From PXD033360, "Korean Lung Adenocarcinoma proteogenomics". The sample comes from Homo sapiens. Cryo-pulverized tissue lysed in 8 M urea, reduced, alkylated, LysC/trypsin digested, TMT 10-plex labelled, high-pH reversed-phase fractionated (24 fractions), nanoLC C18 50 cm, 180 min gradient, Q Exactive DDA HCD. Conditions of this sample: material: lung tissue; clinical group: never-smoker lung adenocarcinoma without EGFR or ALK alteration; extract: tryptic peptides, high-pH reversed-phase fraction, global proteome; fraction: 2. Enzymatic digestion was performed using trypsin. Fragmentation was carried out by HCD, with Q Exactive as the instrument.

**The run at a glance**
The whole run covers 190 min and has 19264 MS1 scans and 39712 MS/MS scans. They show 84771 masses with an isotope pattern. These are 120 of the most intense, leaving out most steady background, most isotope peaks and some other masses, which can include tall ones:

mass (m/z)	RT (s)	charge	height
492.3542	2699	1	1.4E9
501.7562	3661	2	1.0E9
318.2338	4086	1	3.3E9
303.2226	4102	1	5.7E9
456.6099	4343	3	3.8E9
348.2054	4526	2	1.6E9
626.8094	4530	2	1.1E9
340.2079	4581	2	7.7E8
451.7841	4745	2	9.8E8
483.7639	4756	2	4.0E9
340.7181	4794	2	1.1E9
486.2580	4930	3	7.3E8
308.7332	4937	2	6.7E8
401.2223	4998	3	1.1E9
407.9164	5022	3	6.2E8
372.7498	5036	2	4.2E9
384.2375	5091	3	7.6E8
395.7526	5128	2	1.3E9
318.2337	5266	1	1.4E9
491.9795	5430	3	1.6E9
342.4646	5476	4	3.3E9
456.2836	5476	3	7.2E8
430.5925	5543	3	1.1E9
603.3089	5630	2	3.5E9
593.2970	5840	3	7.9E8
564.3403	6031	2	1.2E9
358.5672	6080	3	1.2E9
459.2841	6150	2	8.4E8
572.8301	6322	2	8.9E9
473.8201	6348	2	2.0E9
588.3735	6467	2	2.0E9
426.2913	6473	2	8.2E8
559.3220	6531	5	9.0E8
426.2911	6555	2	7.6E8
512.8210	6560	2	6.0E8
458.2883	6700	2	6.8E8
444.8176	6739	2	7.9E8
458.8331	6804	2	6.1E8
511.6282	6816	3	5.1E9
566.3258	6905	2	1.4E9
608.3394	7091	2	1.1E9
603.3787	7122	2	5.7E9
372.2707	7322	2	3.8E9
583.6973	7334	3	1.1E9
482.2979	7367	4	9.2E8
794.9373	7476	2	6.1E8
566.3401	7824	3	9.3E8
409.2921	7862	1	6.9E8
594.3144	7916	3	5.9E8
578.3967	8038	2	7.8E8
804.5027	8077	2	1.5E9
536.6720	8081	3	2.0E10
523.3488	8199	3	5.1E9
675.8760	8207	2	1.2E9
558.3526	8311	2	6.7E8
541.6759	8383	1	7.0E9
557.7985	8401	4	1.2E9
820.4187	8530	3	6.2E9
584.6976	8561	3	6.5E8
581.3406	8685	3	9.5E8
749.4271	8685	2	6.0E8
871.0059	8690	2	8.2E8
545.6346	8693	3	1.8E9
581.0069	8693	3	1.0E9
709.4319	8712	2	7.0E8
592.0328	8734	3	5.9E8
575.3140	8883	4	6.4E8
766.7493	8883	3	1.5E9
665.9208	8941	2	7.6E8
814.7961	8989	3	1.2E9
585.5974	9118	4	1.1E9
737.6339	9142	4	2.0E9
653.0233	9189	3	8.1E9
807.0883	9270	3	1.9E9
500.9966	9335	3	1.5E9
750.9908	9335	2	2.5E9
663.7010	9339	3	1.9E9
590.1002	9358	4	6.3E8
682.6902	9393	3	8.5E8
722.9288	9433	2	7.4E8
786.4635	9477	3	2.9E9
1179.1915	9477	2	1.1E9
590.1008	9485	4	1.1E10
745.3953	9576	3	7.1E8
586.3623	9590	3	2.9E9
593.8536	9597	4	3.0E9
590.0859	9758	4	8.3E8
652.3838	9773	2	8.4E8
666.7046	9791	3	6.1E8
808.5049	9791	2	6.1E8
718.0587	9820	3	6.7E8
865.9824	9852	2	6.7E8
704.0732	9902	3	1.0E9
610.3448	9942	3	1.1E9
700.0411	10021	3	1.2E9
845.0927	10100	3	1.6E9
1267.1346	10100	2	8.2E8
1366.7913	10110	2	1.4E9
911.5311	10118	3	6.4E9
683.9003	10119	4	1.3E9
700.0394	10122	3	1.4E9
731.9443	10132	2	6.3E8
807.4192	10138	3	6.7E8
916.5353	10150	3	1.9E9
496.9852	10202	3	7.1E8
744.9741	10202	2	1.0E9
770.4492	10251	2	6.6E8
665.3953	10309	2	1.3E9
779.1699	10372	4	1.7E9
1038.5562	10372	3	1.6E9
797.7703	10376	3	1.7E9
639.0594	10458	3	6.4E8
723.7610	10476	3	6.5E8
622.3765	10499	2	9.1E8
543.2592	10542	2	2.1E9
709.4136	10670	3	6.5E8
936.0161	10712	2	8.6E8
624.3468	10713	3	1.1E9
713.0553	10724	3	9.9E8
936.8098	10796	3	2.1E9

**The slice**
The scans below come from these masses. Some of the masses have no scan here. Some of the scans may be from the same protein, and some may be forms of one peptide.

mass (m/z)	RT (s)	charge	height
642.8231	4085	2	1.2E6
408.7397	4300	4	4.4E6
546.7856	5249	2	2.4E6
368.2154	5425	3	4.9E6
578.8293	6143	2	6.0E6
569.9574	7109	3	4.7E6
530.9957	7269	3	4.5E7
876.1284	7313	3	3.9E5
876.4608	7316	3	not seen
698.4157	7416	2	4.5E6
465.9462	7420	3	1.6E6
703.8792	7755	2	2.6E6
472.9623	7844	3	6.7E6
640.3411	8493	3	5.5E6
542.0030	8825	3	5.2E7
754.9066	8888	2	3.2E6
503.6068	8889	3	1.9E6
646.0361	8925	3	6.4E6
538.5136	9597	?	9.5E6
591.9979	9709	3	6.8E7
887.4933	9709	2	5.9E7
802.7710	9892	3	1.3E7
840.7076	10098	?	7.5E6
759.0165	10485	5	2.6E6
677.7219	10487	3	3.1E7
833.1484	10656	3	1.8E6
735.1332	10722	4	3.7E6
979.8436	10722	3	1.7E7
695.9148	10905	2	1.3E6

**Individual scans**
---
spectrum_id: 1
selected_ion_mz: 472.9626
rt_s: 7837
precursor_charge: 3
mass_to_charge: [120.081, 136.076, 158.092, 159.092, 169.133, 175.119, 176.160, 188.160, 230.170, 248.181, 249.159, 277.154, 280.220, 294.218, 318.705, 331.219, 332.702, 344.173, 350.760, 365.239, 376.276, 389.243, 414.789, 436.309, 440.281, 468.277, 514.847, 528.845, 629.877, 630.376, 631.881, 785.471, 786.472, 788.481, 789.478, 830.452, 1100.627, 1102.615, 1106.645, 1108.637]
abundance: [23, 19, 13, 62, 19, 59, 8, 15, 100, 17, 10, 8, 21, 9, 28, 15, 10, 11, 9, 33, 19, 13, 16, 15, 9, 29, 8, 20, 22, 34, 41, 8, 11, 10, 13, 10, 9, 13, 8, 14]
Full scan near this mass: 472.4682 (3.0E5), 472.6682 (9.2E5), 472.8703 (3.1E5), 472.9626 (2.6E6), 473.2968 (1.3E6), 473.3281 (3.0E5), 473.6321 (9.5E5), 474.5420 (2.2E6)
Labelled peaks:
| m/z | ion |
|---|---|
| 158.09 | y1-NH3 |
| 159.09 | immonium W |
| 175.12 | y1 |
| 230.17 | intact tag |
| 294.22 | b1++ |
| 344.17 | y2-NH3 |
| 350.76 | b2++ |
| 414.79 | b3++ |
| 528.85 | b5++ |
| 830.45 | y6 |
Assignment: [+229.1629]-K[+229.1629]LQDLWR
Probability correct: 60%
Also possible: [+229.1629]-K[+229.1629]IQEVWR 35%
The evidence is split between these peptides.
Protein: Rho GTPase-activating protein 17 (ARHGAP17, Q68EM7), if the peptide is right

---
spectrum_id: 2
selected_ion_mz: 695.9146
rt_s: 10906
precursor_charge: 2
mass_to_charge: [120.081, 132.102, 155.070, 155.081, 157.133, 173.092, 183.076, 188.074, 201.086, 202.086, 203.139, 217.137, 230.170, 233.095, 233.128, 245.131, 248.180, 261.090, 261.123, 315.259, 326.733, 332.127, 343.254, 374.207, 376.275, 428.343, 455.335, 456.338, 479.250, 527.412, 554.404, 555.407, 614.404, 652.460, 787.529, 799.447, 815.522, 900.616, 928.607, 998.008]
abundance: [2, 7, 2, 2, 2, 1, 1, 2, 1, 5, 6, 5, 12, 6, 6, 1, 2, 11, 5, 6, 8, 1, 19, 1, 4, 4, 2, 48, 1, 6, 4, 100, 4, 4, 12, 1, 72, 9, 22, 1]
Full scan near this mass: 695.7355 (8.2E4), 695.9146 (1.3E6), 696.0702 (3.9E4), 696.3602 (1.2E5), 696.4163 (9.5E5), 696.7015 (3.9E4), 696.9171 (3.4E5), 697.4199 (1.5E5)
Labelled peaks:
| m/z | ion |
|---|---|
| 132.10 | y1 |
| 173.09 | internal EA-CO |
| 183.08 | internal EA-H2O |
| 201.09 | internal EA |
| 203.14 | y2 |
| 217.14 | internal LM-CO |
| 230.17 | intact tag |
| 233.10 | internal ME-CO |
| 233.13 | internal PY-CO |
| 245.13 | internal LM |
| 261.09 | internal ME |
| 261.12 | internal PY |
| 315.26 | a1 |
| 332.13 | internal MEA |
| 343.25 | b1 |
| 374.21 | internal PYL |
| 428.34 | a2 |
| 456.34 | b2 |
| 527.41 | a3 |
| 555.41 | b3 |
| 652.46 | b4 |
| 787.53 | a5 |
| 815.52 | b5 |
| 900.62 | a6 |
| 928.61 | b6 |
Assignment: [+229.1629]-LLVPYLMEAI
Probability correct: 99%
Protein: Hydroxyacyl-coenzyme A dehydrogenase, mitochondrial (HADH, Q16836)

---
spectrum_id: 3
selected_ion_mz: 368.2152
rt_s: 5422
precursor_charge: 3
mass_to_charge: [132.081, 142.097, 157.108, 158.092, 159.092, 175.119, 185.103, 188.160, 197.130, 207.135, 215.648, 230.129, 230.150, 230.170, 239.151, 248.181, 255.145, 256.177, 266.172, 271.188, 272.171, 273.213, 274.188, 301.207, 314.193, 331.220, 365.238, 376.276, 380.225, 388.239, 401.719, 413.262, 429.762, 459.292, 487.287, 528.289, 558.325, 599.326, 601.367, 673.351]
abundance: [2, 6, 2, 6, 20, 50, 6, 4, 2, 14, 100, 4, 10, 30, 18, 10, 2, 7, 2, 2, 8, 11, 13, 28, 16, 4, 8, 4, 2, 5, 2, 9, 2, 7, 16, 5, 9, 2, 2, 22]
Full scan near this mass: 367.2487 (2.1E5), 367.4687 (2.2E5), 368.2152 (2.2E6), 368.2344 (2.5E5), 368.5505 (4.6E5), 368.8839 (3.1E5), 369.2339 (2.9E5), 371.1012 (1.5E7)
Labelled peaks:
| m/z | ion |
|---|---|
| 157.11 | y1-H2O |
| 158.09 | y1-NH3 |
| 159.09 | immonium W |
| 175.12 | y1 |
| 207.14 | y3-NH3++ |
| 215.65 | y3++ |
| 230.17 | intact tag |
| 256.18 | internal VR |
| 273.21 | a1 |
| 301.21 | b1 |
| 314.19 | y2-NH3 |
| 331.22 | y2 |
| 401.72 | y6++ |
| 413.26 | y3-NH3 |
| 459.29 | a2 |
| 487.29 | b2 |
| 528.29 | y4-NH3 |
| 558.33 | b3 |
| 599.33 | y5-NH3 |
| 673.35 | b4 |
Assignment: [+229.1629]-AWADVRR
Probability correct: 99%
Protein: Small ribosomal subunit protein mS34 (MRPS34, P82930)

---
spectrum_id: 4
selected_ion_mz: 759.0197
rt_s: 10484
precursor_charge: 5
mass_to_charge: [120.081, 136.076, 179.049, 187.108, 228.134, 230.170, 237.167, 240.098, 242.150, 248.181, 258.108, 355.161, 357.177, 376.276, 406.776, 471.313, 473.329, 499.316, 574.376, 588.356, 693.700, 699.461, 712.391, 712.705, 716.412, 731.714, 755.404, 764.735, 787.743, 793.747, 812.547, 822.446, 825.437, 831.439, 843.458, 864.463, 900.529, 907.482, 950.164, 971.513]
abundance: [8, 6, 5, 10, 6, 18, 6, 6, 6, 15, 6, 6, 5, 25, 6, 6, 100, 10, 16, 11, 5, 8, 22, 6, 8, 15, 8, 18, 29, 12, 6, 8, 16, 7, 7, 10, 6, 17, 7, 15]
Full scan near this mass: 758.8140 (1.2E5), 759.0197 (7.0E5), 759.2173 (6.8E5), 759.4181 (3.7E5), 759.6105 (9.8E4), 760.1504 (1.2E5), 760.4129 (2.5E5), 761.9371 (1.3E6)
Labelled peaks:
| m/z | ion |
|---|---|
| 136.08 | immonium Y |
| 187.11 | internal VS |
| 228.13 | internal VQ |
| 230.17 | intact tag |
| 237.17 | y2++ |
| 240.10 | internal EQ-H2O |
| 242.15 | internal QL |
| 258.11 | internal EQ |
| 357.18 | internal VEQ |
| 376.28 | y1 |
| 471.31 | b3 |
| 473.33 | y2 |
| 588.36 | y3 |
| 693.70 | b17+++ |
| 712.39 | b12++ |
| 712.71 | b18+++ |
| 716.41 | y4 |
| 731.71 | b19+++ |
| 755.40 | precursor-NH3^5 |
| 764.74 | b20+++ |
| 793.75 | b21+++ |
| 831.44 | b22+++ |
| 843.46 | b14++ |
| 864.46 | b23+++ |
| 907.48 | b15++ |
| 950.16 | b25+++ |
| 971.51 | b16++ |
Assignment: [+229.1629]-GLAPEVADRIGDYVQQHGGVSLVEQLLQDPK[+229.1629] via the M+1 peak
Probability correct: 98%
Protein: Histidine--tRNA ligase, cytoplasmic (HARS1, P12081)

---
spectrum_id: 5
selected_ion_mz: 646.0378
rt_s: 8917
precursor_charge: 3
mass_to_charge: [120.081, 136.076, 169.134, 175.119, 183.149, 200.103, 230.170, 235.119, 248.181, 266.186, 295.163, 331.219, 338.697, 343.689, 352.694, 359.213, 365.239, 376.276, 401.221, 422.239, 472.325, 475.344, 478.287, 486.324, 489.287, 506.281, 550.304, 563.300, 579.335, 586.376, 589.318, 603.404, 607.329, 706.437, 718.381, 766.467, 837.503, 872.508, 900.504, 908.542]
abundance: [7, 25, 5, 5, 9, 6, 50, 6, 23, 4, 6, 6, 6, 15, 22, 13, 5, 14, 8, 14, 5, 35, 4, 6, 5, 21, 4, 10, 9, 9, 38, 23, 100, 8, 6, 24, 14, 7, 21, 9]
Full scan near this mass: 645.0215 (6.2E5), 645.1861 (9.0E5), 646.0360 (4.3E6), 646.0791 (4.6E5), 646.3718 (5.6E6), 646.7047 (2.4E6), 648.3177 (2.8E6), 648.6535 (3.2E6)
Labelled peaks:
| m/z | ion |
|---|---|
| 120.08 | immonium F |
| 136.08 | immonium Y |
| 200.10 | internal QA |
| 230.17 | intact tag |
| 331.22 | a1 |
| 359.21 | b1 |
| 422.24 | internal PPVQ |
| 475.34 | y2 |
| 478.29 | a2 |
| 486.32 | internal QK[+229.1629] |
| 506.28 | b2 |
| 579.34 | a3 |
| 586.38 | y3-NH3 |
| 589.32 | b3-H2O |
| 603.40 | y3 |
| 607.33 | b3 |
| 766.47 | y4 |
| 837.50 | y5 |
| 872.51 | a6 |
| 900.50 | b6 |
| 908.54 | y6 |
Assignment: [+229.1629]-EFTPPVQAAYQK[+229.1629]V
Probability correct: 99%
Protein: Hemoglobin subunit beta (HBB, P68871) (or a close relative)

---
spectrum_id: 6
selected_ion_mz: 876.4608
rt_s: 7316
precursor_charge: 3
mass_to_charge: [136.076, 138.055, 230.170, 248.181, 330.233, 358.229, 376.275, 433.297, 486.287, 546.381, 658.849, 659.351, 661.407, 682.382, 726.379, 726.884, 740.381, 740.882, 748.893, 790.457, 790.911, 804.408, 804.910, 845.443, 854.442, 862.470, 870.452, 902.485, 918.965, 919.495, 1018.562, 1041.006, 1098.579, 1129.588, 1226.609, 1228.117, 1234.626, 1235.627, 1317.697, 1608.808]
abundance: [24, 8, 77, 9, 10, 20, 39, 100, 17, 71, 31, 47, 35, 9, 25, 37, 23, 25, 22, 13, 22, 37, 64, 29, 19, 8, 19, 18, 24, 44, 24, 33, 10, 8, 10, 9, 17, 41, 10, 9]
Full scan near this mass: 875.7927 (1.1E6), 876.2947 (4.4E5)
Labelled peaks:
| m/z | ion |
|---|---|
| 136.08 | immonium Y |
| 230.17 | intact tag |
| 330.23 | a1 |
| 358.23 | b1 |
| 376.28 | y1 |
| 433.30 | y2 |
| 486.29 | b2 |
| 546.38 | y3 |
| 658.85 | b10++ |
| 659.35 | b10++ 13C |
| 661.41 | y4 |
| 682.38 | b4-NH3 |
| 740.38 | b11++ |
| 740.88 | b11++ 13C |
| 790.46 | y5 |
| 804.91 | b12++ |
| 845.44 | b5-NH3 |
| 854.44 | b13++ |
| 862.47 | b5 |
| 870.45 | precursor-NH3+++ |
| 918.97 | b14++ |
| 919.50 | y6 |
| 1018.56 | y7 |
| 1098.58 | b8-NH3 |
| 1129.59 | y8-H2O |
| 1608.81 | b12 |
Assignment: [+229.1629]-QQGRYPGVSNYQ[+0.9840]VEEDIGK[+229.1629] via the M+1 peak
Probability correct: 40%
Also possible: [+229.1629]-QQGRYPGVSNYQVEEDIGK[+229.1629] via the M+2 peak 35%; [+229.1629]-QQGRYPGVSN[+0.9840]YQVEEDIGK[+229.1629] via the M+1 peak 15%
Deamidation and a 13C precursor both add about 1 Da.
Protein: NEDD8-activating enzyme E1 regulatory subunit (NAE1, Q13564)

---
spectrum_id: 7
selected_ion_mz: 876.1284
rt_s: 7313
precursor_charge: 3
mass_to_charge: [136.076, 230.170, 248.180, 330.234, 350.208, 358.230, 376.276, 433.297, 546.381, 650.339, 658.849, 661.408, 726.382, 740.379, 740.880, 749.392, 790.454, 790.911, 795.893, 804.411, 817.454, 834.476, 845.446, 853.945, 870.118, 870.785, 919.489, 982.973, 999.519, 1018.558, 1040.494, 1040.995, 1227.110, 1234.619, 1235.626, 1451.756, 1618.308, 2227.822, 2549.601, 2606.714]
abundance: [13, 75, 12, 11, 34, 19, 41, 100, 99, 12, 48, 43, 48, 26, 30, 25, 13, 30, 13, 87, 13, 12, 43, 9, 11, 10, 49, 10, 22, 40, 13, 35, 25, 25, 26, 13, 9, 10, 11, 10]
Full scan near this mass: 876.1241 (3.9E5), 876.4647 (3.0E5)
Labelled peaks:
| m/z | ion |
|---|---|
| 136.08 | immonium Y |
| 230.17 | intact tag |
| 330.23 | a1 |
| 350.21 | b4++ |
| 358.23 | b1 |
| 376.28 | y1 |
| 433.30 | y2 |
| 546.38 | y3 |
| 650.34 | b10-NH3++ |
| 658.85 | b10++ |
| 661.41 | y4 |
| 740.38 | b11++ |
| 740.88 | b11++ 13C |
| 790.45 | y5 |
| 795.89 | b12-NH3++ |
| 804.41 | b12++ |
| 845.45 | b5-NH3 |
| 853.95 | b13++ |
| 870.12 | precursor-NH3+++ |
| 919.49 | y6 |
| 999.52 | b7-NH3 |
| 1018.56 | y7 |
| 1040.49 | b16++ |
| 1041.00 | b16++ 13C |
Assignment: [+229.1629]-QQGRYPGVSNYQVEEDIGK[+229.1629] via the M+1 peak
Probability correct: 99%
Protein: NEDD8-activating enzyme E1 regulatory subunit (NAE1, Q13564)

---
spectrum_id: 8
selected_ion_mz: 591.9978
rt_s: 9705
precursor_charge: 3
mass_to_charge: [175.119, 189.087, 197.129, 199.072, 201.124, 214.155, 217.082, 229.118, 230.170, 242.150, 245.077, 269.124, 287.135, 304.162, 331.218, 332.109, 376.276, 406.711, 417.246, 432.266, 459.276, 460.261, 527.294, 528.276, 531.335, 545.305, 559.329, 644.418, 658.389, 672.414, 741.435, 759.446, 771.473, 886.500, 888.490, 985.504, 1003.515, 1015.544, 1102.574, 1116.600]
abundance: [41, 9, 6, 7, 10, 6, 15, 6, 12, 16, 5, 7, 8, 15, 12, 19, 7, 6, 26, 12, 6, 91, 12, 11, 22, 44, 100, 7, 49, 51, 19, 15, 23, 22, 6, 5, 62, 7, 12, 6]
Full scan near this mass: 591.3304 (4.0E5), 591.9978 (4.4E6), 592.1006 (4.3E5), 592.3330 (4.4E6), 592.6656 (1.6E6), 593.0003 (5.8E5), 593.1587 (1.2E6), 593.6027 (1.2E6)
Labelled peaks:
| m/z | ion |
|---|---|
| 175.12 | y1 |
| 189.09 | internal SE-CO |
| 199.07 | internal SE-H2O |
| 201.12 | internal LS |
| 214.16 | internal LQ-CO |
| 217.08 | internal SE |
| 229.12 | internal EV |
| 230.17 | intact tag |
| 242.15 | internal LQ |
| 245.08 | internal ED |
| 287.14 | y2-NH3 |
| 304.16 | y2 |
| 331.22 | b1 |
| 332.11 | internal SED |
| 417.25 | y3 |
| 432.27 | a2 |
| 460.26 | b2 |
| 527.29 | y4-H2O |
| 528.28 | y4-NH3 |
| 531.34 | a3 |
| 545.31 | y4 |
| 559.33 | b3 |
| 644.42 | a4 |
| 658.39 | y5 |
| 672.41 | b4 |
| 741.44 | b5-H2O |
| 759.45 | b5 |
| 771.47 | y6 |
| 886.50 | y7 |
| 888.49 | b6 |
| 985.50 | b7-H2O |
| 1003.52 | b7 |
| 1015.54 | y8 |
| 1102.57 | y9 |
| 1116.60 | b8 |
Assignment: [+229.1629]-TEVLSEDLLQIER
Probability correct: 99%
Protein: Rho GTPase-activating protein 17 (ARHGAP17, Q68EM7)

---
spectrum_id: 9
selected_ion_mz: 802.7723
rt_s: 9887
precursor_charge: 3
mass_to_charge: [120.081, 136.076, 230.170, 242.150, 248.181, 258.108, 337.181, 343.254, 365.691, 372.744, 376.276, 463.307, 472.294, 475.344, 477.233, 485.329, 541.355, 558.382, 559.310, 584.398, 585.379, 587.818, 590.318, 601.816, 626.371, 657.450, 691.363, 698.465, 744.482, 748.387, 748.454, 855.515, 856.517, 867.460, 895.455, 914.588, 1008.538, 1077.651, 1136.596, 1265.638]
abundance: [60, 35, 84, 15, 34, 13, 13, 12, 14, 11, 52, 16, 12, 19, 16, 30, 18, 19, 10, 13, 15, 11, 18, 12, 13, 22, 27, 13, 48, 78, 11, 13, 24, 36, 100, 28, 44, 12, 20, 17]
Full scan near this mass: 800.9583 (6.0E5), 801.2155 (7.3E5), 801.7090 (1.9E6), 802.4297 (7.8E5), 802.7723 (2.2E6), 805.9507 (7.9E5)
Labelled peaks:
| m/z | ion |
|---|---|
| 120.08 | immonium F |
| 136.08 | immonium Y |
| 230.17 | intact tag |
| 242.15 | internal LQ |
| 258.11 | internal QE |
| 376.28 | y1 |
| 475.34 | y2 |
| 477.23 | b2 |
| 558.38 | y3-CH4SO |
| 590.32 | b3 |
| 657.45 | y4-CH4SO |
| 691.36 | b4 |
| 744.48 | y5-CH4SO |
| 748.39 | b5 |
| 867.46 | a6 |
| 895.46 | b6 |
| 914.59 | y7-CH4SO |
| 1008.54 | b7 |
| 1077.65 | y8-CH4SO |
| 1136.60 | b8 |
| 1265.64 | b9 |
Assignment: [+229.1629]-SC[+57.0215]LTGFLQEYGLSVM[+15.9949]VK[+229.1629]
Probability correct: 90%
Protein: NEDD8-activating enzyme E1 regulatory subunit (NAE1, Q13564)

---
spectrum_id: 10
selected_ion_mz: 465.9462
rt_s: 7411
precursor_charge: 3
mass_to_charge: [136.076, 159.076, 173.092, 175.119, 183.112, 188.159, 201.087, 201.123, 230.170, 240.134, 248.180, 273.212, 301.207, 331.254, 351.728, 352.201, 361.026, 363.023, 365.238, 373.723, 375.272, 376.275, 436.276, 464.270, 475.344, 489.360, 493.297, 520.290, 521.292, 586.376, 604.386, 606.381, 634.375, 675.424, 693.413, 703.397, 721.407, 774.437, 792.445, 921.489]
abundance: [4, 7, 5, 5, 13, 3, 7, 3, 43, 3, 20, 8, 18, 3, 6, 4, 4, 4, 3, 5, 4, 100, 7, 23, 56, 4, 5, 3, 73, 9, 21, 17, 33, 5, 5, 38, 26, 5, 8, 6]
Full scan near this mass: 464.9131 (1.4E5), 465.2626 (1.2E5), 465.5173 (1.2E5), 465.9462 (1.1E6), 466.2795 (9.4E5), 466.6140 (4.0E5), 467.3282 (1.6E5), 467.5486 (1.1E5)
Labelled peaks:
| m/z | ion |
|---|---|
| 136.08 | immonium Y |
| 173.09 | internal AE-CO |
| 201.09 | internal AE |
| 230.17 | intact tag |
| 273.21 | a1 |
| 301.21 | b1 |
| 376.28 | y1 |
| 436.28 | a2 |
| 464.27 | b2 |
| 475.34 | y2 |
| 586.38 | y3-H2O |
| 604.39 | y3 |
| 675.42 | y4 |
| 693.41 | a5 |
| 703.40 | b5-H2O |
| 721.41 | b5 |
| 774.44 | b6-H2O |
| 792.45 | b6 |
| 921.49 | b7 |
Assignment: [+229.1629]-AYSVAAEVK[+229.1629]
Probability correct: 70%

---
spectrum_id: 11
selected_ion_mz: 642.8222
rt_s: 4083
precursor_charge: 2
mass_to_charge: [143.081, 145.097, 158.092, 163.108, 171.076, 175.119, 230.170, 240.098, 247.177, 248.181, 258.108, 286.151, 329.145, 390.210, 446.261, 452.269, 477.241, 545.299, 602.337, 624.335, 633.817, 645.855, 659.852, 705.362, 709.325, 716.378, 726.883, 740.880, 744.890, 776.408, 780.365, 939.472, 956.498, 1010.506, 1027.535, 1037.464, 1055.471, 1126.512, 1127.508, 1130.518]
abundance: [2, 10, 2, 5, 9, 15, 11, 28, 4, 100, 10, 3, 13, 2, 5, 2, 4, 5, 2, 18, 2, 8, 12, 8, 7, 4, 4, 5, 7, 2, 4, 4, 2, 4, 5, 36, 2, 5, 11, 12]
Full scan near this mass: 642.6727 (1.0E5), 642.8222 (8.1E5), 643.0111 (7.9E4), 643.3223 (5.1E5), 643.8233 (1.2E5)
Labelled peaks: none
Assignment: no confident match

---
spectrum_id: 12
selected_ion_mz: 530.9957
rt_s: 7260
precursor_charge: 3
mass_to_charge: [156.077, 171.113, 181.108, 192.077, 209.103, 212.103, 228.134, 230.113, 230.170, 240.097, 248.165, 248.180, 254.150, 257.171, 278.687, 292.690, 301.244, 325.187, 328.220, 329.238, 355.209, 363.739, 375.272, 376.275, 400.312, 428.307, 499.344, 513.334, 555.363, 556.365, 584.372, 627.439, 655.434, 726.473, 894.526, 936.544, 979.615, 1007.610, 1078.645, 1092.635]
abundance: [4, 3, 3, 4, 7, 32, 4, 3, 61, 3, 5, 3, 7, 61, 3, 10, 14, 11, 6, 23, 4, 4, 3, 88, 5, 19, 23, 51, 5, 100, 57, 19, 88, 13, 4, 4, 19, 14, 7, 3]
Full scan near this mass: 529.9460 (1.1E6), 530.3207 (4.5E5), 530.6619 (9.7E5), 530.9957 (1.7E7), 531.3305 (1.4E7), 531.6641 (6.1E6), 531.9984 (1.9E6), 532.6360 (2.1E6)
Labelled peaks:
| m/z | ion |
|---|---|
| 171.11 | internal VA |
| 181.11 | internal AH-CO |
| 209.10 | internal AH |
| 228.13 | internal VAG |
| 230.17 | intact tag |
| 240.10 | internal AN[-17.0265]A |
| 257.17 | y2++ |
| 292.69 | y3++ |
| 301.24 | a1 |
| 329.24 | b1 |
| 376.28 | y1 |
| 400.31 | a2 |
| 428.31 | b2 |
| 499.34 | b3 |
| 513.33 | y2 |
| 556.37 | b4 |
| 584.37 | y3 |
| 627.44 | a5 |
| 655.43 | b5 |
| 726.47 | b6 |
| 894.53 | b8 |
| 936.54 | y7 |
| 979.62 | a9 |
| 1007.61 | b9 |
| 1078.65 | b10 |
| 1092.64 | y9 |
Assignment: [+229.1629]-VVAGVAN[-17.0265]ALAHK[+229.1629]
Probability correct: 75%
Protein: Hemoglobin subunit beta (HBB, P68871) (or a close relative), if the peptide is right

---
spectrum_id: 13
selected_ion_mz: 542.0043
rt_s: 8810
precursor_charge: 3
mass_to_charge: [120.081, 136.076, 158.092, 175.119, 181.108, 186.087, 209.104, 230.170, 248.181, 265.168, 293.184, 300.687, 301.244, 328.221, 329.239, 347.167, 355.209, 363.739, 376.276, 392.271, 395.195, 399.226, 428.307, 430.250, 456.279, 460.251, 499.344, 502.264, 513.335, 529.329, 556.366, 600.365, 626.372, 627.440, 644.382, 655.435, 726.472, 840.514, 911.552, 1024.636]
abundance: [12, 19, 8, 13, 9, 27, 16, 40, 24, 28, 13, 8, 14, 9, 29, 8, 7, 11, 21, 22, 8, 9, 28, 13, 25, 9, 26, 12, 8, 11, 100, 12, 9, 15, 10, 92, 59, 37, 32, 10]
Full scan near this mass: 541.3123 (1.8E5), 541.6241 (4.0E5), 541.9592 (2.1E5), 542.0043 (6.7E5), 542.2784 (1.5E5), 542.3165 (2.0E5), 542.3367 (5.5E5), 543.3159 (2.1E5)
Labelled peaks:
| m/z | ion |
|---|---|
| 158.09 | internal AN-CO |
| 186.09 | internal AN |
| 230.17 | intact tag |
| 265.17 | y2++ |
| 300.69 | y3++ |
| 301.24 | a1 |
| 329.24 | b1 |
| 376.28 | y1 |
| 428.31 | b2 |
| 499.34 | b3 |
| 529.33 | y2 |
| 556.37 | b4 |
| 600.37 | y3 |
| 627.44 | a5 |
| 655.44 | b5 |
| 726.47 | b6 |
| 840.51 | b7 |
| 911.55 | b8 |
| 1024.64 | b9 |
Assignment: [+229.1629]-VVAGVANALAH[+15.9949]K[+229.1629]
Probability correct: 90%
Protein: Hemoglobin subunit beta (HBB, P68871) (or a close relative)

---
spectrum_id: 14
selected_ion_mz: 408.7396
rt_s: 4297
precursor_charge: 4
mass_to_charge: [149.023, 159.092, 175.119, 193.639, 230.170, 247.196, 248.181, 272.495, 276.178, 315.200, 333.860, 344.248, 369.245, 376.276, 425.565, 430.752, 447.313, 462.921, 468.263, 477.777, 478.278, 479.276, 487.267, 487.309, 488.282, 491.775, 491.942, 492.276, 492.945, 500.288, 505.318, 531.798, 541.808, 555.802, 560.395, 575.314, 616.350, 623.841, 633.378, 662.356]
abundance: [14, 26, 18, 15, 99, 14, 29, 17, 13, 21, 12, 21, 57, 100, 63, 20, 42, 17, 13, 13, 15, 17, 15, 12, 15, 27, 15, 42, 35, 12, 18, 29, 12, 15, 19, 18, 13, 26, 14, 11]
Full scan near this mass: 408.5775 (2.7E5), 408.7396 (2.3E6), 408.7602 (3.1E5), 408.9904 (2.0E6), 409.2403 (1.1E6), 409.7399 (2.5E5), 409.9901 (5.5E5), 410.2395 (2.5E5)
Labelled peaks:
| m/z | ion |
|---|---|
| 159.09 | immonium W |
| 193.64 | b1++ |
| 230.17 | intact tag |
| 333.86 | b6+++ |
| 376.28 | y1 |
| 479.28 | y5-H2O++ |
| 487.31 | y2-H2O |
| 488.28 | y5++ |
| 491.78 | b6-NH3++ |
| 500.29 | b6++ |
| 505.32 | y2 |
| 531.80 | y6++ |
| 555.80 | b7-NH3++ |
| 575.31 | y7++ |
| 616.35 | y3-NH3 |
| 623.84 | y8++ |
| 633.38 | y3 |
Assignment: [+229.1629]-RPSSWRQEK[+229.1629]
Probability correct: 99%
Protein: Peptidyl-prolyl cis-trans isomerase NIMA-interacting 1 (PIN1, Q13526)

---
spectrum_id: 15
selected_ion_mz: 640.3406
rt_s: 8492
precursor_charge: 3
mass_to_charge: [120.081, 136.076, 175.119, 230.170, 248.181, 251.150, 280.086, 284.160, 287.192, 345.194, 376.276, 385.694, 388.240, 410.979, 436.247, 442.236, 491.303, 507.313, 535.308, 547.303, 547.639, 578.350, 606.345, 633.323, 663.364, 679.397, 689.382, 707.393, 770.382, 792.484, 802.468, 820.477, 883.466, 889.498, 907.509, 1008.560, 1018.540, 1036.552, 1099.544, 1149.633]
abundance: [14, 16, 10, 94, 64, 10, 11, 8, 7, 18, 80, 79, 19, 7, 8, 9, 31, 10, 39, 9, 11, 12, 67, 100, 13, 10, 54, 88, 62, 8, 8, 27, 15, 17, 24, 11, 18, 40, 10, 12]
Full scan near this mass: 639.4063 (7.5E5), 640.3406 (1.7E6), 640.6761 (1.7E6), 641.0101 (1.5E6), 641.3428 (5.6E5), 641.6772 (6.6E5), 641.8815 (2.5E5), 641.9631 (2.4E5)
Labelled peaks:
| m/z | ion |
|---|---|
| 120.08 | immonium F |
| 230.17 | intact tag |
| 251.15 | internal LH |
| 287.19 | b1 |
| 376.28 | y1 |
| 385.69 | y4++ |
| 388.24 | b2 |
| 442.24 | y5++ |
| 507.31 | a3 |
| 535.31 | b3 |
| 578.35 | a4 |
| 606.35 | b4 |
| 633.32 | y3 |
| 679.40 | a5 |
| 689.38 | b5-H2O |
| 707.39 | b5 |
| 770.38 | y4 |
| 792.48 | a6 |
| 802.47 | b6-H2O |
| 820.48 | b6 |
| 883.47 | y5 |
| 889.50 | b7-H2O |
| 907.51 | b7 |
| 1008.56 | a8 |
| 1018.54 | b8-H2O |
| 1036.55 | b8 |
| 1099.54 | y7 |
| 1149.63 | b9 |
Assignment: [+229.1629]-GTFATLSELHC[+57.0215]D[-18.0106]K[+229.1629]
Probability correct: 90%
Protein: Hemoglobin subunit beta (HBB, P68871) (or a close relative)

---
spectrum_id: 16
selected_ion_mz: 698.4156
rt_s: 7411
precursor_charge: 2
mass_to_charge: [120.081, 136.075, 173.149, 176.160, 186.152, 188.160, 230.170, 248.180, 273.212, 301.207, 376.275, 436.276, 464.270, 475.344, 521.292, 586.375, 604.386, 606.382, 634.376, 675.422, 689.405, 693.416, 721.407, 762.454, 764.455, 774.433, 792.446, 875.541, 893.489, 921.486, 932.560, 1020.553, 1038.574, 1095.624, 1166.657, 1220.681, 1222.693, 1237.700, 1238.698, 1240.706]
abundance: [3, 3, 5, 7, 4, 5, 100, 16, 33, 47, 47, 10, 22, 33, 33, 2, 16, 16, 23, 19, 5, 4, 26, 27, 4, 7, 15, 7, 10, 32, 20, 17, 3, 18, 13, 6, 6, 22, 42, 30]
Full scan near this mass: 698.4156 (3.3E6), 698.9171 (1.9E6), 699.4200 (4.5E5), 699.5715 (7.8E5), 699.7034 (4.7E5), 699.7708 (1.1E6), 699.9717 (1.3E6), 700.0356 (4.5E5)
Labelled peaks:
| m/z | ion |
|---|---|
| 136.08 | immonium Y |
| 230.17 | intact tag |
| 273.21 | a1 |
| 301.21 | b1 |
| 376.28 | y1 |
| 436.28 | a2 |
| 464.27 | b2 |
| 475.34 | y2 |
| 586.38 | y3-H2O |
| 604.39 | y3 |
| 675.42 | y4 |
| 689.41 | precursor-H2O++ |
| 693.42 | a5 |
| 721.41 | b5 |
| 774.43 | b6-H2O |
| 792.45 | b6 |
| 893.49 | a7 |
| 921.49 | b7 |
| 932.56 | y7 |
| 1020.55 | b8 |
| 1095.62 | y8 |
Assignment: [+229.1629]-AYSVAAEVK[+229.1629]
Probability correct: 75%

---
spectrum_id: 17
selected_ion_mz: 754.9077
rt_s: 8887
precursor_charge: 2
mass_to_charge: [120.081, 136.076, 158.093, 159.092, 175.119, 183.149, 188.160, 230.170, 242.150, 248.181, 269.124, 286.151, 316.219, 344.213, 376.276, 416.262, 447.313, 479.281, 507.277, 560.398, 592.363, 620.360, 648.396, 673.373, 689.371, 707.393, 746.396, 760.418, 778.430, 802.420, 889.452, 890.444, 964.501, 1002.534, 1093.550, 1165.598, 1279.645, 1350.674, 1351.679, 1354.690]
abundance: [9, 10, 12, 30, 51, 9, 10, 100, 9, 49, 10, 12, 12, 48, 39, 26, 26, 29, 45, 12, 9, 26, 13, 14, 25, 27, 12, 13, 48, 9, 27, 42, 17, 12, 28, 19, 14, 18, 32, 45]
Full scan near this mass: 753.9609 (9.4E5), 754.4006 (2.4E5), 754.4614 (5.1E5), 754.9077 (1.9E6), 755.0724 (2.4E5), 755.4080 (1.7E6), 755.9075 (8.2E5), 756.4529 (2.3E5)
Labelled peaks:
| m/z | ion |
|---|---|
| 136.08 | immonium Y |
| 158.09 | y1-NH3 |
| 159.09 | immonium W |
| 175.12 | y1 |
| 230.17 | intact tag |
| 242.15 | internal LQ |
| 286.15 | y2-NH3 |
| 316.22 | a1 |
| 344.21 | b1 |
| 416.26 | y3 |
| 479.28 | a2 |
| 507.28 | b2 |
| 592.36 | a3 |
| 620.36 | b3 |
| 707.39 | b4 |
| 746.40 | precursor-NH3++ |
| 760.42 | b5-H2O |
| 778.43 | b5 |
| 802.42 | y6 |
| 889.45 | y7 |
| 964.50 | b6 |
| 1002.53 | y8 |
| 1093.55 | b7 |
| 1165.60 | y9 |
Assignment: [+229.1629]-NYISAWELQR
Probability correct: 99%
Protein: WD repeat-containing protein 18 (WDR18, Q9BV38)

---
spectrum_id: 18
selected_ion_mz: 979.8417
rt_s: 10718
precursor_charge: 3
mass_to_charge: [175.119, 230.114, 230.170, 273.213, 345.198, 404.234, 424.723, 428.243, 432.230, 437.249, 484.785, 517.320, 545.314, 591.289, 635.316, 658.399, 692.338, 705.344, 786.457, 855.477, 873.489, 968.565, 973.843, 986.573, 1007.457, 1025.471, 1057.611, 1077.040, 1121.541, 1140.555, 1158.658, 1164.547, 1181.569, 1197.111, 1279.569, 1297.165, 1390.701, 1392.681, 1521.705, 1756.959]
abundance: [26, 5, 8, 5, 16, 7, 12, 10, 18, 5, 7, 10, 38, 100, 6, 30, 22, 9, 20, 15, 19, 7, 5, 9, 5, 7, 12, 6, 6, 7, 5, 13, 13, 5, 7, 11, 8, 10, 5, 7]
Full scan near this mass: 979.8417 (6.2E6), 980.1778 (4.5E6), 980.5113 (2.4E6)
Labelled peaks:
| m/z | ion |
|---|---|
| 175.12 | y1 |
| 230.11 | internal TQ |
| 230.17 | intact tag |
| 345.20 | b1 |
| 404.23 | a2 |
| 424.72 | y7++ |
| 432.23 | b2 |
| 517.32 | a3 |
| 545.31 | b3 |
| 591.29 | y10++ |
| 635.32 | y5 |
| 658.40 | b4 |
| 692.34 | y6 |
| 705.34 | y12++ |
| 786.46 | b5 |
| 855.48 | b6-H2O |
| 873.49 | b6 |
| 968.57 | b7-H2O |
| 973.84 | precursor-H2O+++ |
| 986.57 | b7 |
| 1057.61 | b8 |
| 1158.66 | b9 |
| 1164.55 | y10-NH3 |
| 1181.57 | y10 |
| 1197.11 | y21++ |
| 1279.57 | y11-NH3 |
| 1297.17 | y23++ |
| 1521.71 | y13-NH3 |
| 1756.96 | b14 |
Assignment: [+229.1629]-DSLIQSLATQLELDGFERGPFSER
Probability correct: 99%
Protein: DNA repair protein RAD50 (RAD50, Q92878)

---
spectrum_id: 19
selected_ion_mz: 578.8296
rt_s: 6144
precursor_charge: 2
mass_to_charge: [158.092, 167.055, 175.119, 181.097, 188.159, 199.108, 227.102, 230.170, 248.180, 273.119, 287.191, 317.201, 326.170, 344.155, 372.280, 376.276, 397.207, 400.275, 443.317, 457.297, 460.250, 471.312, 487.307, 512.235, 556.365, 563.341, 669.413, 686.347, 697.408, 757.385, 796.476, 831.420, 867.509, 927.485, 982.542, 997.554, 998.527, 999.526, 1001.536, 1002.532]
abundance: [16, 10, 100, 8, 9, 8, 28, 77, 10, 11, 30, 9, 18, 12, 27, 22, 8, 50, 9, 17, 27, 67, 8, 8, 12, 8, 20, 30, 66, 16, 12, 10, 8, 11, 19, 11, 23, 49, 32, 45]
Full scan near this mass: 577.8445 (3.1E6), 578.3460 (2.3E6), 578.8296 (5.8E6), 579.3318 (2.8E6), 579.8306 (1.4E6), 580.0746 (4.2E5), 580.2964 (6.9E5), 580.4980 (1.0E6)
Labelled peaks:
| m/z | ion |
|---|---|
| 158.09 | y1-NH3 |
| 175.12 | y1 |
| 199.11 | internal PE-CO |
| 227.10 | internal PE |
| 230.17 | intact tag |
| 273.12 | y2-NH3 |
| 287.19 | b1 |
| 326.17 | internal PEV |
| 344.16 | y3-NH3 |
| 372.28 | a2 |
| 397.21 | internal APEV |
| 400.28 | b2 |
| 443.32 | a3 |
| 460.25 | y4 |
| 471.31 | b3 |
| 512.24 | internal PEVAD |
| 669.41 | a5 |
| 686.35 | y6 |
| 697.41 | b5 |
| 757.39 | y7 |
| 796.48 | b6 |
| 867.51 | b7 |
| 982.54 | b8 |
Assignment: [+229.1629]-GLAPEVADR
Probability correct: 99%
Protein: Histidine--tRNA ligase, cytoplasmic (HARS1, P12081) (or a close relative)

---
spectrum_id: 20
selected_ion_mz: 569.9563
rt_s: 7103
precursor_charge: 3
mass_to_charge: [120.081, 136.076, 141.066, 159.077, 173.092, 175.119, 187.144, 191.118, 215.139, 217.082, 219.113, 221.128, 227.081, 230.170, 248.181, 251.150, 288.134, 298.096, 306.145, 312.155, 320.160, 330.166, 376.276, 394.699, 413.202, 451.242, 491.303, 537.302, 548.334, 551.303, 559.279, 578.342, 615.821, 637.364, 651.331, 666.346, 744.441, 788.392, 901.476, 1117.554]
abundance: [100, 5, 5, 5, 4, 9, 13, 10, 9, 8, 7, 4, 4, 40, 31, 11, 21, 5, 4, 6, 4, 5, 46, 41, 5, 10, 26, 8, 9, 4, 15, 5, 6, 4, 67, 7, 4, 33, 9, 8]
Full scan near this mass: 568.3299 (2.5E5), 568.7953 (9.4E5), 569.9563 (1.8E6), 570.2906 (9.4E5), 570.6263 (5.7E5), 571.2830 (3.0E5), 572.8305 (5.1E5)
Labelled peaks:
| m/z | ion |
|---|---|
| 120.08 | immonium F |
| 141.07 | b2-H2O |
| 159.08 | b2 |
| 173.09 | internal AT |
| 187.14 | internal TL-CO |
| 191.12 | internal FA-CO |
| 215.14 | internal TL |
| 217.08 | internal SE |
| 219.11 | internal FA |
| 230.17 | intact tag |
| 251.15 | internal LH |
| 288.13 | b3-H2O |
| 298.10 | internal HC[+57.0215] |
| 306.15 | b3 |
| 312.16 | internal LSE-H2O |
| 320.16 | internal TFA |
| 330.17 | internal LSE |
| 376.28 | y1 |
| 394.70 | y4++ |
| 451.24 | y5++ |
| 491.30 | y2 |
| 559.28 | y7++ |
| 615.82 | y8++ |
| 651.33 | y3 |
| 666.35 | y9++ |
| 788.39 | y4 |
| 901.48 | y5 |
| 1117.55 | y7 |
Assignment: GTFATLSELHC[+57.0215]DK[+229.1629]
Probability correct: 99%
Protein: Hemoglobin subunit beta (HBB, P68871) (or a close relative)

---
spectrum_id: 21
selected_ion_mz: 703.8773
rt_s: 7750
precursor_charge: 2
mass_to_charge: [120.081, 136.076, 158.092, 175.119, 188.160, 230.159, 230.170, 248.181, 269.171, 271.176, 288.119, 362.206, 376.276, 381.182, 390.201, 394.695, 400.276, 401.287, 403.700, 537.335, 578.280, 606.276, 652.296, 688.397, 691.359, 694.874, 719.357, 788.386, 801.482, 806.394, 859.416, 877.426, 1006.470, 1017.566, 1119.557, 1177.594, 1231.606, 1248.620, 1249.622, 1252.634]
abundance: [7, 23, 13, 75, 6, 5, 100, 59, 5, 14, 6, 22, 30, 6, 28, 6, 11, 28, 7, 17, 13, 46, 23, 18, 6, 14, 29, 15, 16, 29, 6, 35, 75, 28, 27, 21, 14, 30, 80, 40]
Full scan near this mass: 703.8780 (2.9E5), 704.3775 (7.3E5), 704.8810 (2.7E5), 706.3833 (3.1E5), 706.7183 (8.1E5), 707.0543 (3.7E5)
Labelled peaks:
| m/z | ion |
|---|---|
| 158.09 | y1-NH3 |
| 175.12 | y1 |
| 230.17 | intact tag |
| 271.18 | y2-NH3 |
| 288.12 | internal SAE |
| 362.21 | a1 |
| 390.20 | b1 |
| 401.29 | y3 |
| 578.28 | a3 |
| 606.28 | b3 |
| 688.40 | y6 |
| 694.87 | precursor-H2O++ |
| 719.36 | b4 |
| 788.39 | b5-H2O |
| 801.48 | y7 |
| 806.39 | b5 |
| 859.42 | b6-H2O |
| 877.43 | b6 |
| 1006.47 | b7 |
| 1017.57 | y9 |
| 1119.56 | b8 |
Assignment: [+229.1629]-C[+57.0215]SEISAELIR
Probability correct: 99%
Protein: Conserved oligomeric Golgi complex subunit 4 (COG4, Q9H9E3)

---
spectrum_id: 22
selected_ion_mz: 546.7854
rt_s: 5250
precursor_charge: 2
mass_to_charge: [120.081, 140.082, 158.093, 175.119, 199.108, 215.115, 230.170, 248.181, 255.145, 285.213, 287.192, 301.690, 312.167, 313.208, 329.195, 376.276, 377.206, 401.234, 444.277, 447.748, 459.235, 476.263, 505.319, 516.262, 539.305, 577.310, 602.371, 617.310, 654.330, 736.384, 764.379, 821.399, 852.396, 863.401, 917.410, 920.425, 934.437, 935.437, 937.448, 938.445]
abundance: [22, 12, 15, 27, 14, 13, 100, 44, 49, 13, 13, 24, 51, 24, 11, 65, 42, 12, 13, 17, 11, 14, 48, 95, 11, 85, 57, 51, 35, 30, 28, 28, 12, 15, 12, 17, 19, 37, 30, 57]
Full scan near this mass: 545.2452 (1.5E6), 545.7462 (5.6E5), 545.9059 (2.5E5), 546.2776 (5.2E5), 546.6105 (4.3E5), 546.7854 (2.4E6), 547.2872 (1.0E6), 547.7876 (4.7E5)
Labelled peaks:
| m/z | ion |
|---|---|
| 120.08 | immonium F |
| 158.09 | y1-NH3 |
| 175.12 | y1 |
| 230.17 | intact tag |
| 255.15 | y2-NH3 |
| 287.19 | b1 |
| 312.17 | y3-NH3 |
| 329.20 | y3 |
| 401.23 | b2 |
| 459.24 | y4-NH3 |
| 476.26 | y4 |
| 516.26 | b3 |
| 577.31 | y5 |
| 617.31 | b4 |
| 736.38 | a5 |
| 764.38 | b5 |
| 821.40 | b6 |
Assignment: [+229.1629]-GNDTFGPR
Probability correct: 99%
Protein: A-kinase anchor protein 8-like (AKAP8L, Q9ULX6)

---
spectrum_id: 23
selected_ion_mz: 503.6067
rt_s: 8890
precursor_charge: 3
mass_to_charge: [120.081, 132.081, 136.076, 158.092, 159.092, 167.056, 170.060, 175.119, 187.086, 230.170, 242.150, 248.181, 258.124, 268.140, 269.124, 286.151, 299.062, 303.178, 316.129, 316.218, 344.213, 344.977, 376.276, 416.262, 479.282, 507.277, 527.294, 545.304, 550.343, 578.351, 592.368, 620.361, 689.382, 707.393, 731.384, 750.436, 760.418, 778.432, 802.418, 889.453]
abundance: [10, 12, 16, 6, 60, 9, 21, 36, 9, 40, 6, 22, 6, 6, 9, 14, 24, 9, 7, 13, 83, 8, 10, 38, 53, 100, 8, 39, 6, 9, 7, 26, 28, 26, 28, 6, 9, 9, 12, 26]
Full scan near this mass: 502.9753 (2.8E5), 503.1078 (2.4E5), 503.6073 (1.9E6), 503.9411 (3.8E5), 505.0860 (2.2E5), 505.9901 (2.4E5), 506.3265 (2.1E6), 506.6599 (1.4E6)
The same neutral mass as scan 17, in a different charge state and at about the same time. Recurring here: that scan's b2, b3, b4, b5, y1, y3, y6 and y7.
Labelled peaks:
| m/z | ion |
|---|---|
| 136.08 | immonium Y |
| 158.09 | y1-NH3 |
| 159.09 | immonium W |
| 175.12 | y1 |
| 230.17 | intact tag |
| 242.15 | internal LQ |
| 258.12 | internal AW |
| 286.15 | y2-NH3 |
| 303.18 | y2 |
| 316.13 | internal WE |
| 316.22 | a1 |
| 344.21 | b1 |
| 416.26 | y3 |
| 479.28 | a2 |
| 507.28 | b2 |
| 527.29 | y4-H2O |
| 545.30 | y4 |
| 592.37 | a3 |
| 620.36 | b3 |
| 689.38 | b4-H2O |
| 707.39 | b4 |
| 731.38 | y5 |
| 750.44 | a5 |
| 760.42 | b5-H2O |
| 778.43 | b5 |
| 802.42 | y6 |
| 889.45 | y7 |
Assignment: [+229.1629]-NYISAWELQR
Probability correct: 99%
Protein: WD repeat-containing protein 18 (WDR18, Q9BV38)

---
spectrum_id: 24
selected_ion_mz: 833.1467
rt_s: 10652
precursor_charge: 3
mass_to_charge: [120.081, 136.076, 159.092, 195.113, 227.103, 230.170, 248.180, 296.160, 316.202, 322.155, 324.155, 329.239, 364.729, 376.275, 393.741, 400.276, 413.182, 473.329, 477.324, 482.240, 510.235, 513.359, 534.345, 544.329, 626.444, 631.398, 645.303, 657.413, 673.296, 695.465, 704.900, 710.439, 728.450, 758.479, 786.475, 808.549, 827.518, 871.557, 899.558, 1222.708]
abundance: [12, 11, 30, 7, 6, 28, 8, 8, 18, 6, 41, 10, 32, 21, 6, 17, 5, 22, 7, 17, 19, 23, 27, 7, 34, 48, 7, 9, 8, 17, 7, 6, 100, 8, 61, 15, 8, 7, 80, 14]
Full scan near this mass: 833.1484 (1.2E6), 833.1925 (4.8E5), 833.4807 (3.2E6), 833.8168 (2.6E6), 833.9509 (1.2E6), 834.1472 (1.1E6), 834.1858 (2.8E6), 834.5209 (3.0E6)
Labelled peaks:
| m/z | ion |
|---|---|
| 136.08 | immonium Y |
| 159.09 | immonium W |
| 195.11 | internal PP |
| 227.10 | internal PE |
| 230.17 | intact tag |
| 316.20 | y4++ |
| 324.16 | internal PPE |
| 329.24 | b1 |
| 364.73 | y5++ |
| 376.28 | y1 |
| 400.28 | b2 |
| 413.18 | internal PEW |
| 477.32 | y2 |
| 510.24 | internal PPEW |
| 513.36 | b3 |
| 534.35 | y3 |
| 626.44 | b4 |
| 631.40 | y4 |
| 673.30 | internal PPEWY |
| 710.44 | y5-H2O |
| 728.45 | y5 |
| 758.48 | a5 |
| 786.48 | b5 |
| 827.52 | y6 |
| 899.56 | b6 |
| 1222.71 | b9 |
Assignment: [+229.1629]-VALIC[+57.0215]LPPEWYVVPPGTK[+229.1629]
Probability correct: 99%
Protein: Putative macrophage stimulating 1-like protein (MST1L, Q2TV78) (or a close relative)

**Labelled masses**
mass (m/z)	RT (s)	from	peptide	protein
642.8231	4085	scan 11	unknown	-
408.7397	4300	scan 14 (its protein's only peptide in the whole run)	[+229.1629]-RPSSWRQEK[+229.1629]	PIN1 (rests on one peptide)
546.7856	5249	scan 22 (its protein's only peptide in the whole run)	[+229.1629]-GNDTFGPR	AKAP8L (rests on one peptide)
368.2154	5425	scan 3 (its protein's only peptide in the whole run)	[+229.1629]-AWADVRR	MRPS34 (rests on one peptide)
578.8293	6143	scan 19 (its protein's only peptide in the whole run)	[+229.1629]-GLAPEVADR	HARS1 (or a close relative) (rests on one peptide)
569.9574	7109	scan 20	GTFATLSELHC[+57.0215]DK[+229.1629]	HBB (or a close relative)
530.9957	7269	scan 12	[+229.1629]-VVAGVAN[-17.0265]ALAHK[+229.1629] (uncertain)	HBB (or a close relative), if the peptide is right
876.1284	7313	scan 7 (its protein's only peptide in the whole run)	[+229.1629]-QQGRYPGVSNYQVEEDIGK[+229.1629] via the M+1 peak	NAE1 (rests on one peptide)
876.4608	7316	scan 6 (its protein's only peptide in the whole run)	[+229.1629]-QQGRYPGVSNYQ[+0.9840]VEEDIGK[+229.1629] via the M+1 peak (uncertain)	NAE1 (rests on one peptide)
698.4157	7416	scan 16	[+229.1629]-AYSVAAEVK[+229.1629] (uncertain)	-
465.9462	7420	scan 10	[+229.1629]-AYSVAAEVK[+229.1629] (uncertain)	-
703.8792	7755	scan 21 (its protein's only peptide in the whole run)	[+229.1629]-C[+57.0215]SEISAELIR	COG4 (rests on one peptide)
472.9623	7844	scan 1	[+229.1629]-K[+229.1629]LQDLWR (uncertain)	ARHGAP17, if the peptide is right
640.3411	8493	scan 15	[+229.1629]-GTFATLSELHC[+57.0215]D[-18.0106]K[+229.1629]	HBB (or a close relative)
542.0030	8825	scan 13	[+229.1629]-VVAGVANALAH[+15.9949]K[+229.1629]	HBB (or a close relative)
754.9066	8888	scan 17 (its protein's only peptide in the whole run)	[+229.1629]-NYISAWELQR	WDR18 (rests on one peptide)
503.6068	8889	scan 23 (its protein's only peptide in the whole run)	[+229.1629]-NYISAWELQR	WDR18 (rests on one peptide)
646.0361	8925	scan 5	[+229.1629]-EFTPPVQAAYQK[+229.1629]V	HBB (or a close relative)
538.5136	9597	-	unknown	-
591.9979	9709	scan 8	[+229.1629]-TEVLSEDLLQIER	ARHGAP17
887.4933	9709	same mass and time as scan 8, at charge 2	[+229.1629]-TEVLSEDLLQIER	ARHGAP17
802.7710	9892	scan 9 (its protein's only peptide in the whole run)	[+229.1629]-SC[+57.0215]LTGFLQEYGLSVM[+15.9949]VK[+229.1629]	NAE1 (rests on one peptide)
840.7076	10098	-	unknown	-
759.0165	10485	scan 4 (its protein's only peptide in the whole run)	[+229.1629]-GLAPEVADRIGDYVQQHGGVSLVEQLLQDPK[+229.1629] via the M+1 peak	HARS1 (rests on one peptide)
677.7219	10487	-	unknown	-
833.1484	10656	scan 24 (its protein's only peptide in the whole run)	[+229.1629]-VALIC[+57.0215]LPPEWYVVPPGTK[+229.1629]	MST1L (or a close relative) (rests on one peptide)
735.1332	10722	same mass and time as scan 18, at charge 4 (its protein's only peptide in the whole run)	[+229.1629]-DSLIQSLATQLELDGFERGPFSER	RAD50 (rests on one peptide)
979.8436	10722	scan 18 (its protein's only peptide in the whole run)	[+229.1629]-DSLIQSLATQLELDGFERGPFSER	RAD50 (rests on one peptide)
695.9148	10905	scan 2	[+229.1629]-LLVPYLMEAI	HADH

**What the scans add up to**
- Scans 4 and 19: 2 peptides of Histidine--tRNA ligase, cytoplasmic (HARS1, P12081). These scans cover residues 258-288 of its 509 residues. 1 of the peptides could also come from a close relative.
- Scans 5, 13, 15 and 20: 3 peptides of Hemoglobin subunit beta (HBB, P68871). These scans cover residues 84-96 and 122-145 of its 147 residues. 1 of the peptides could also come from a close relative. Scan 12 may belong here too.
- Scans 6, 7 and 9: 2 peptides of NEDD8-activating enzyme E1 regulatory subunit (NAE1, Q13564). These scans cover residues 438-456 and 459-475 of its 534 residues.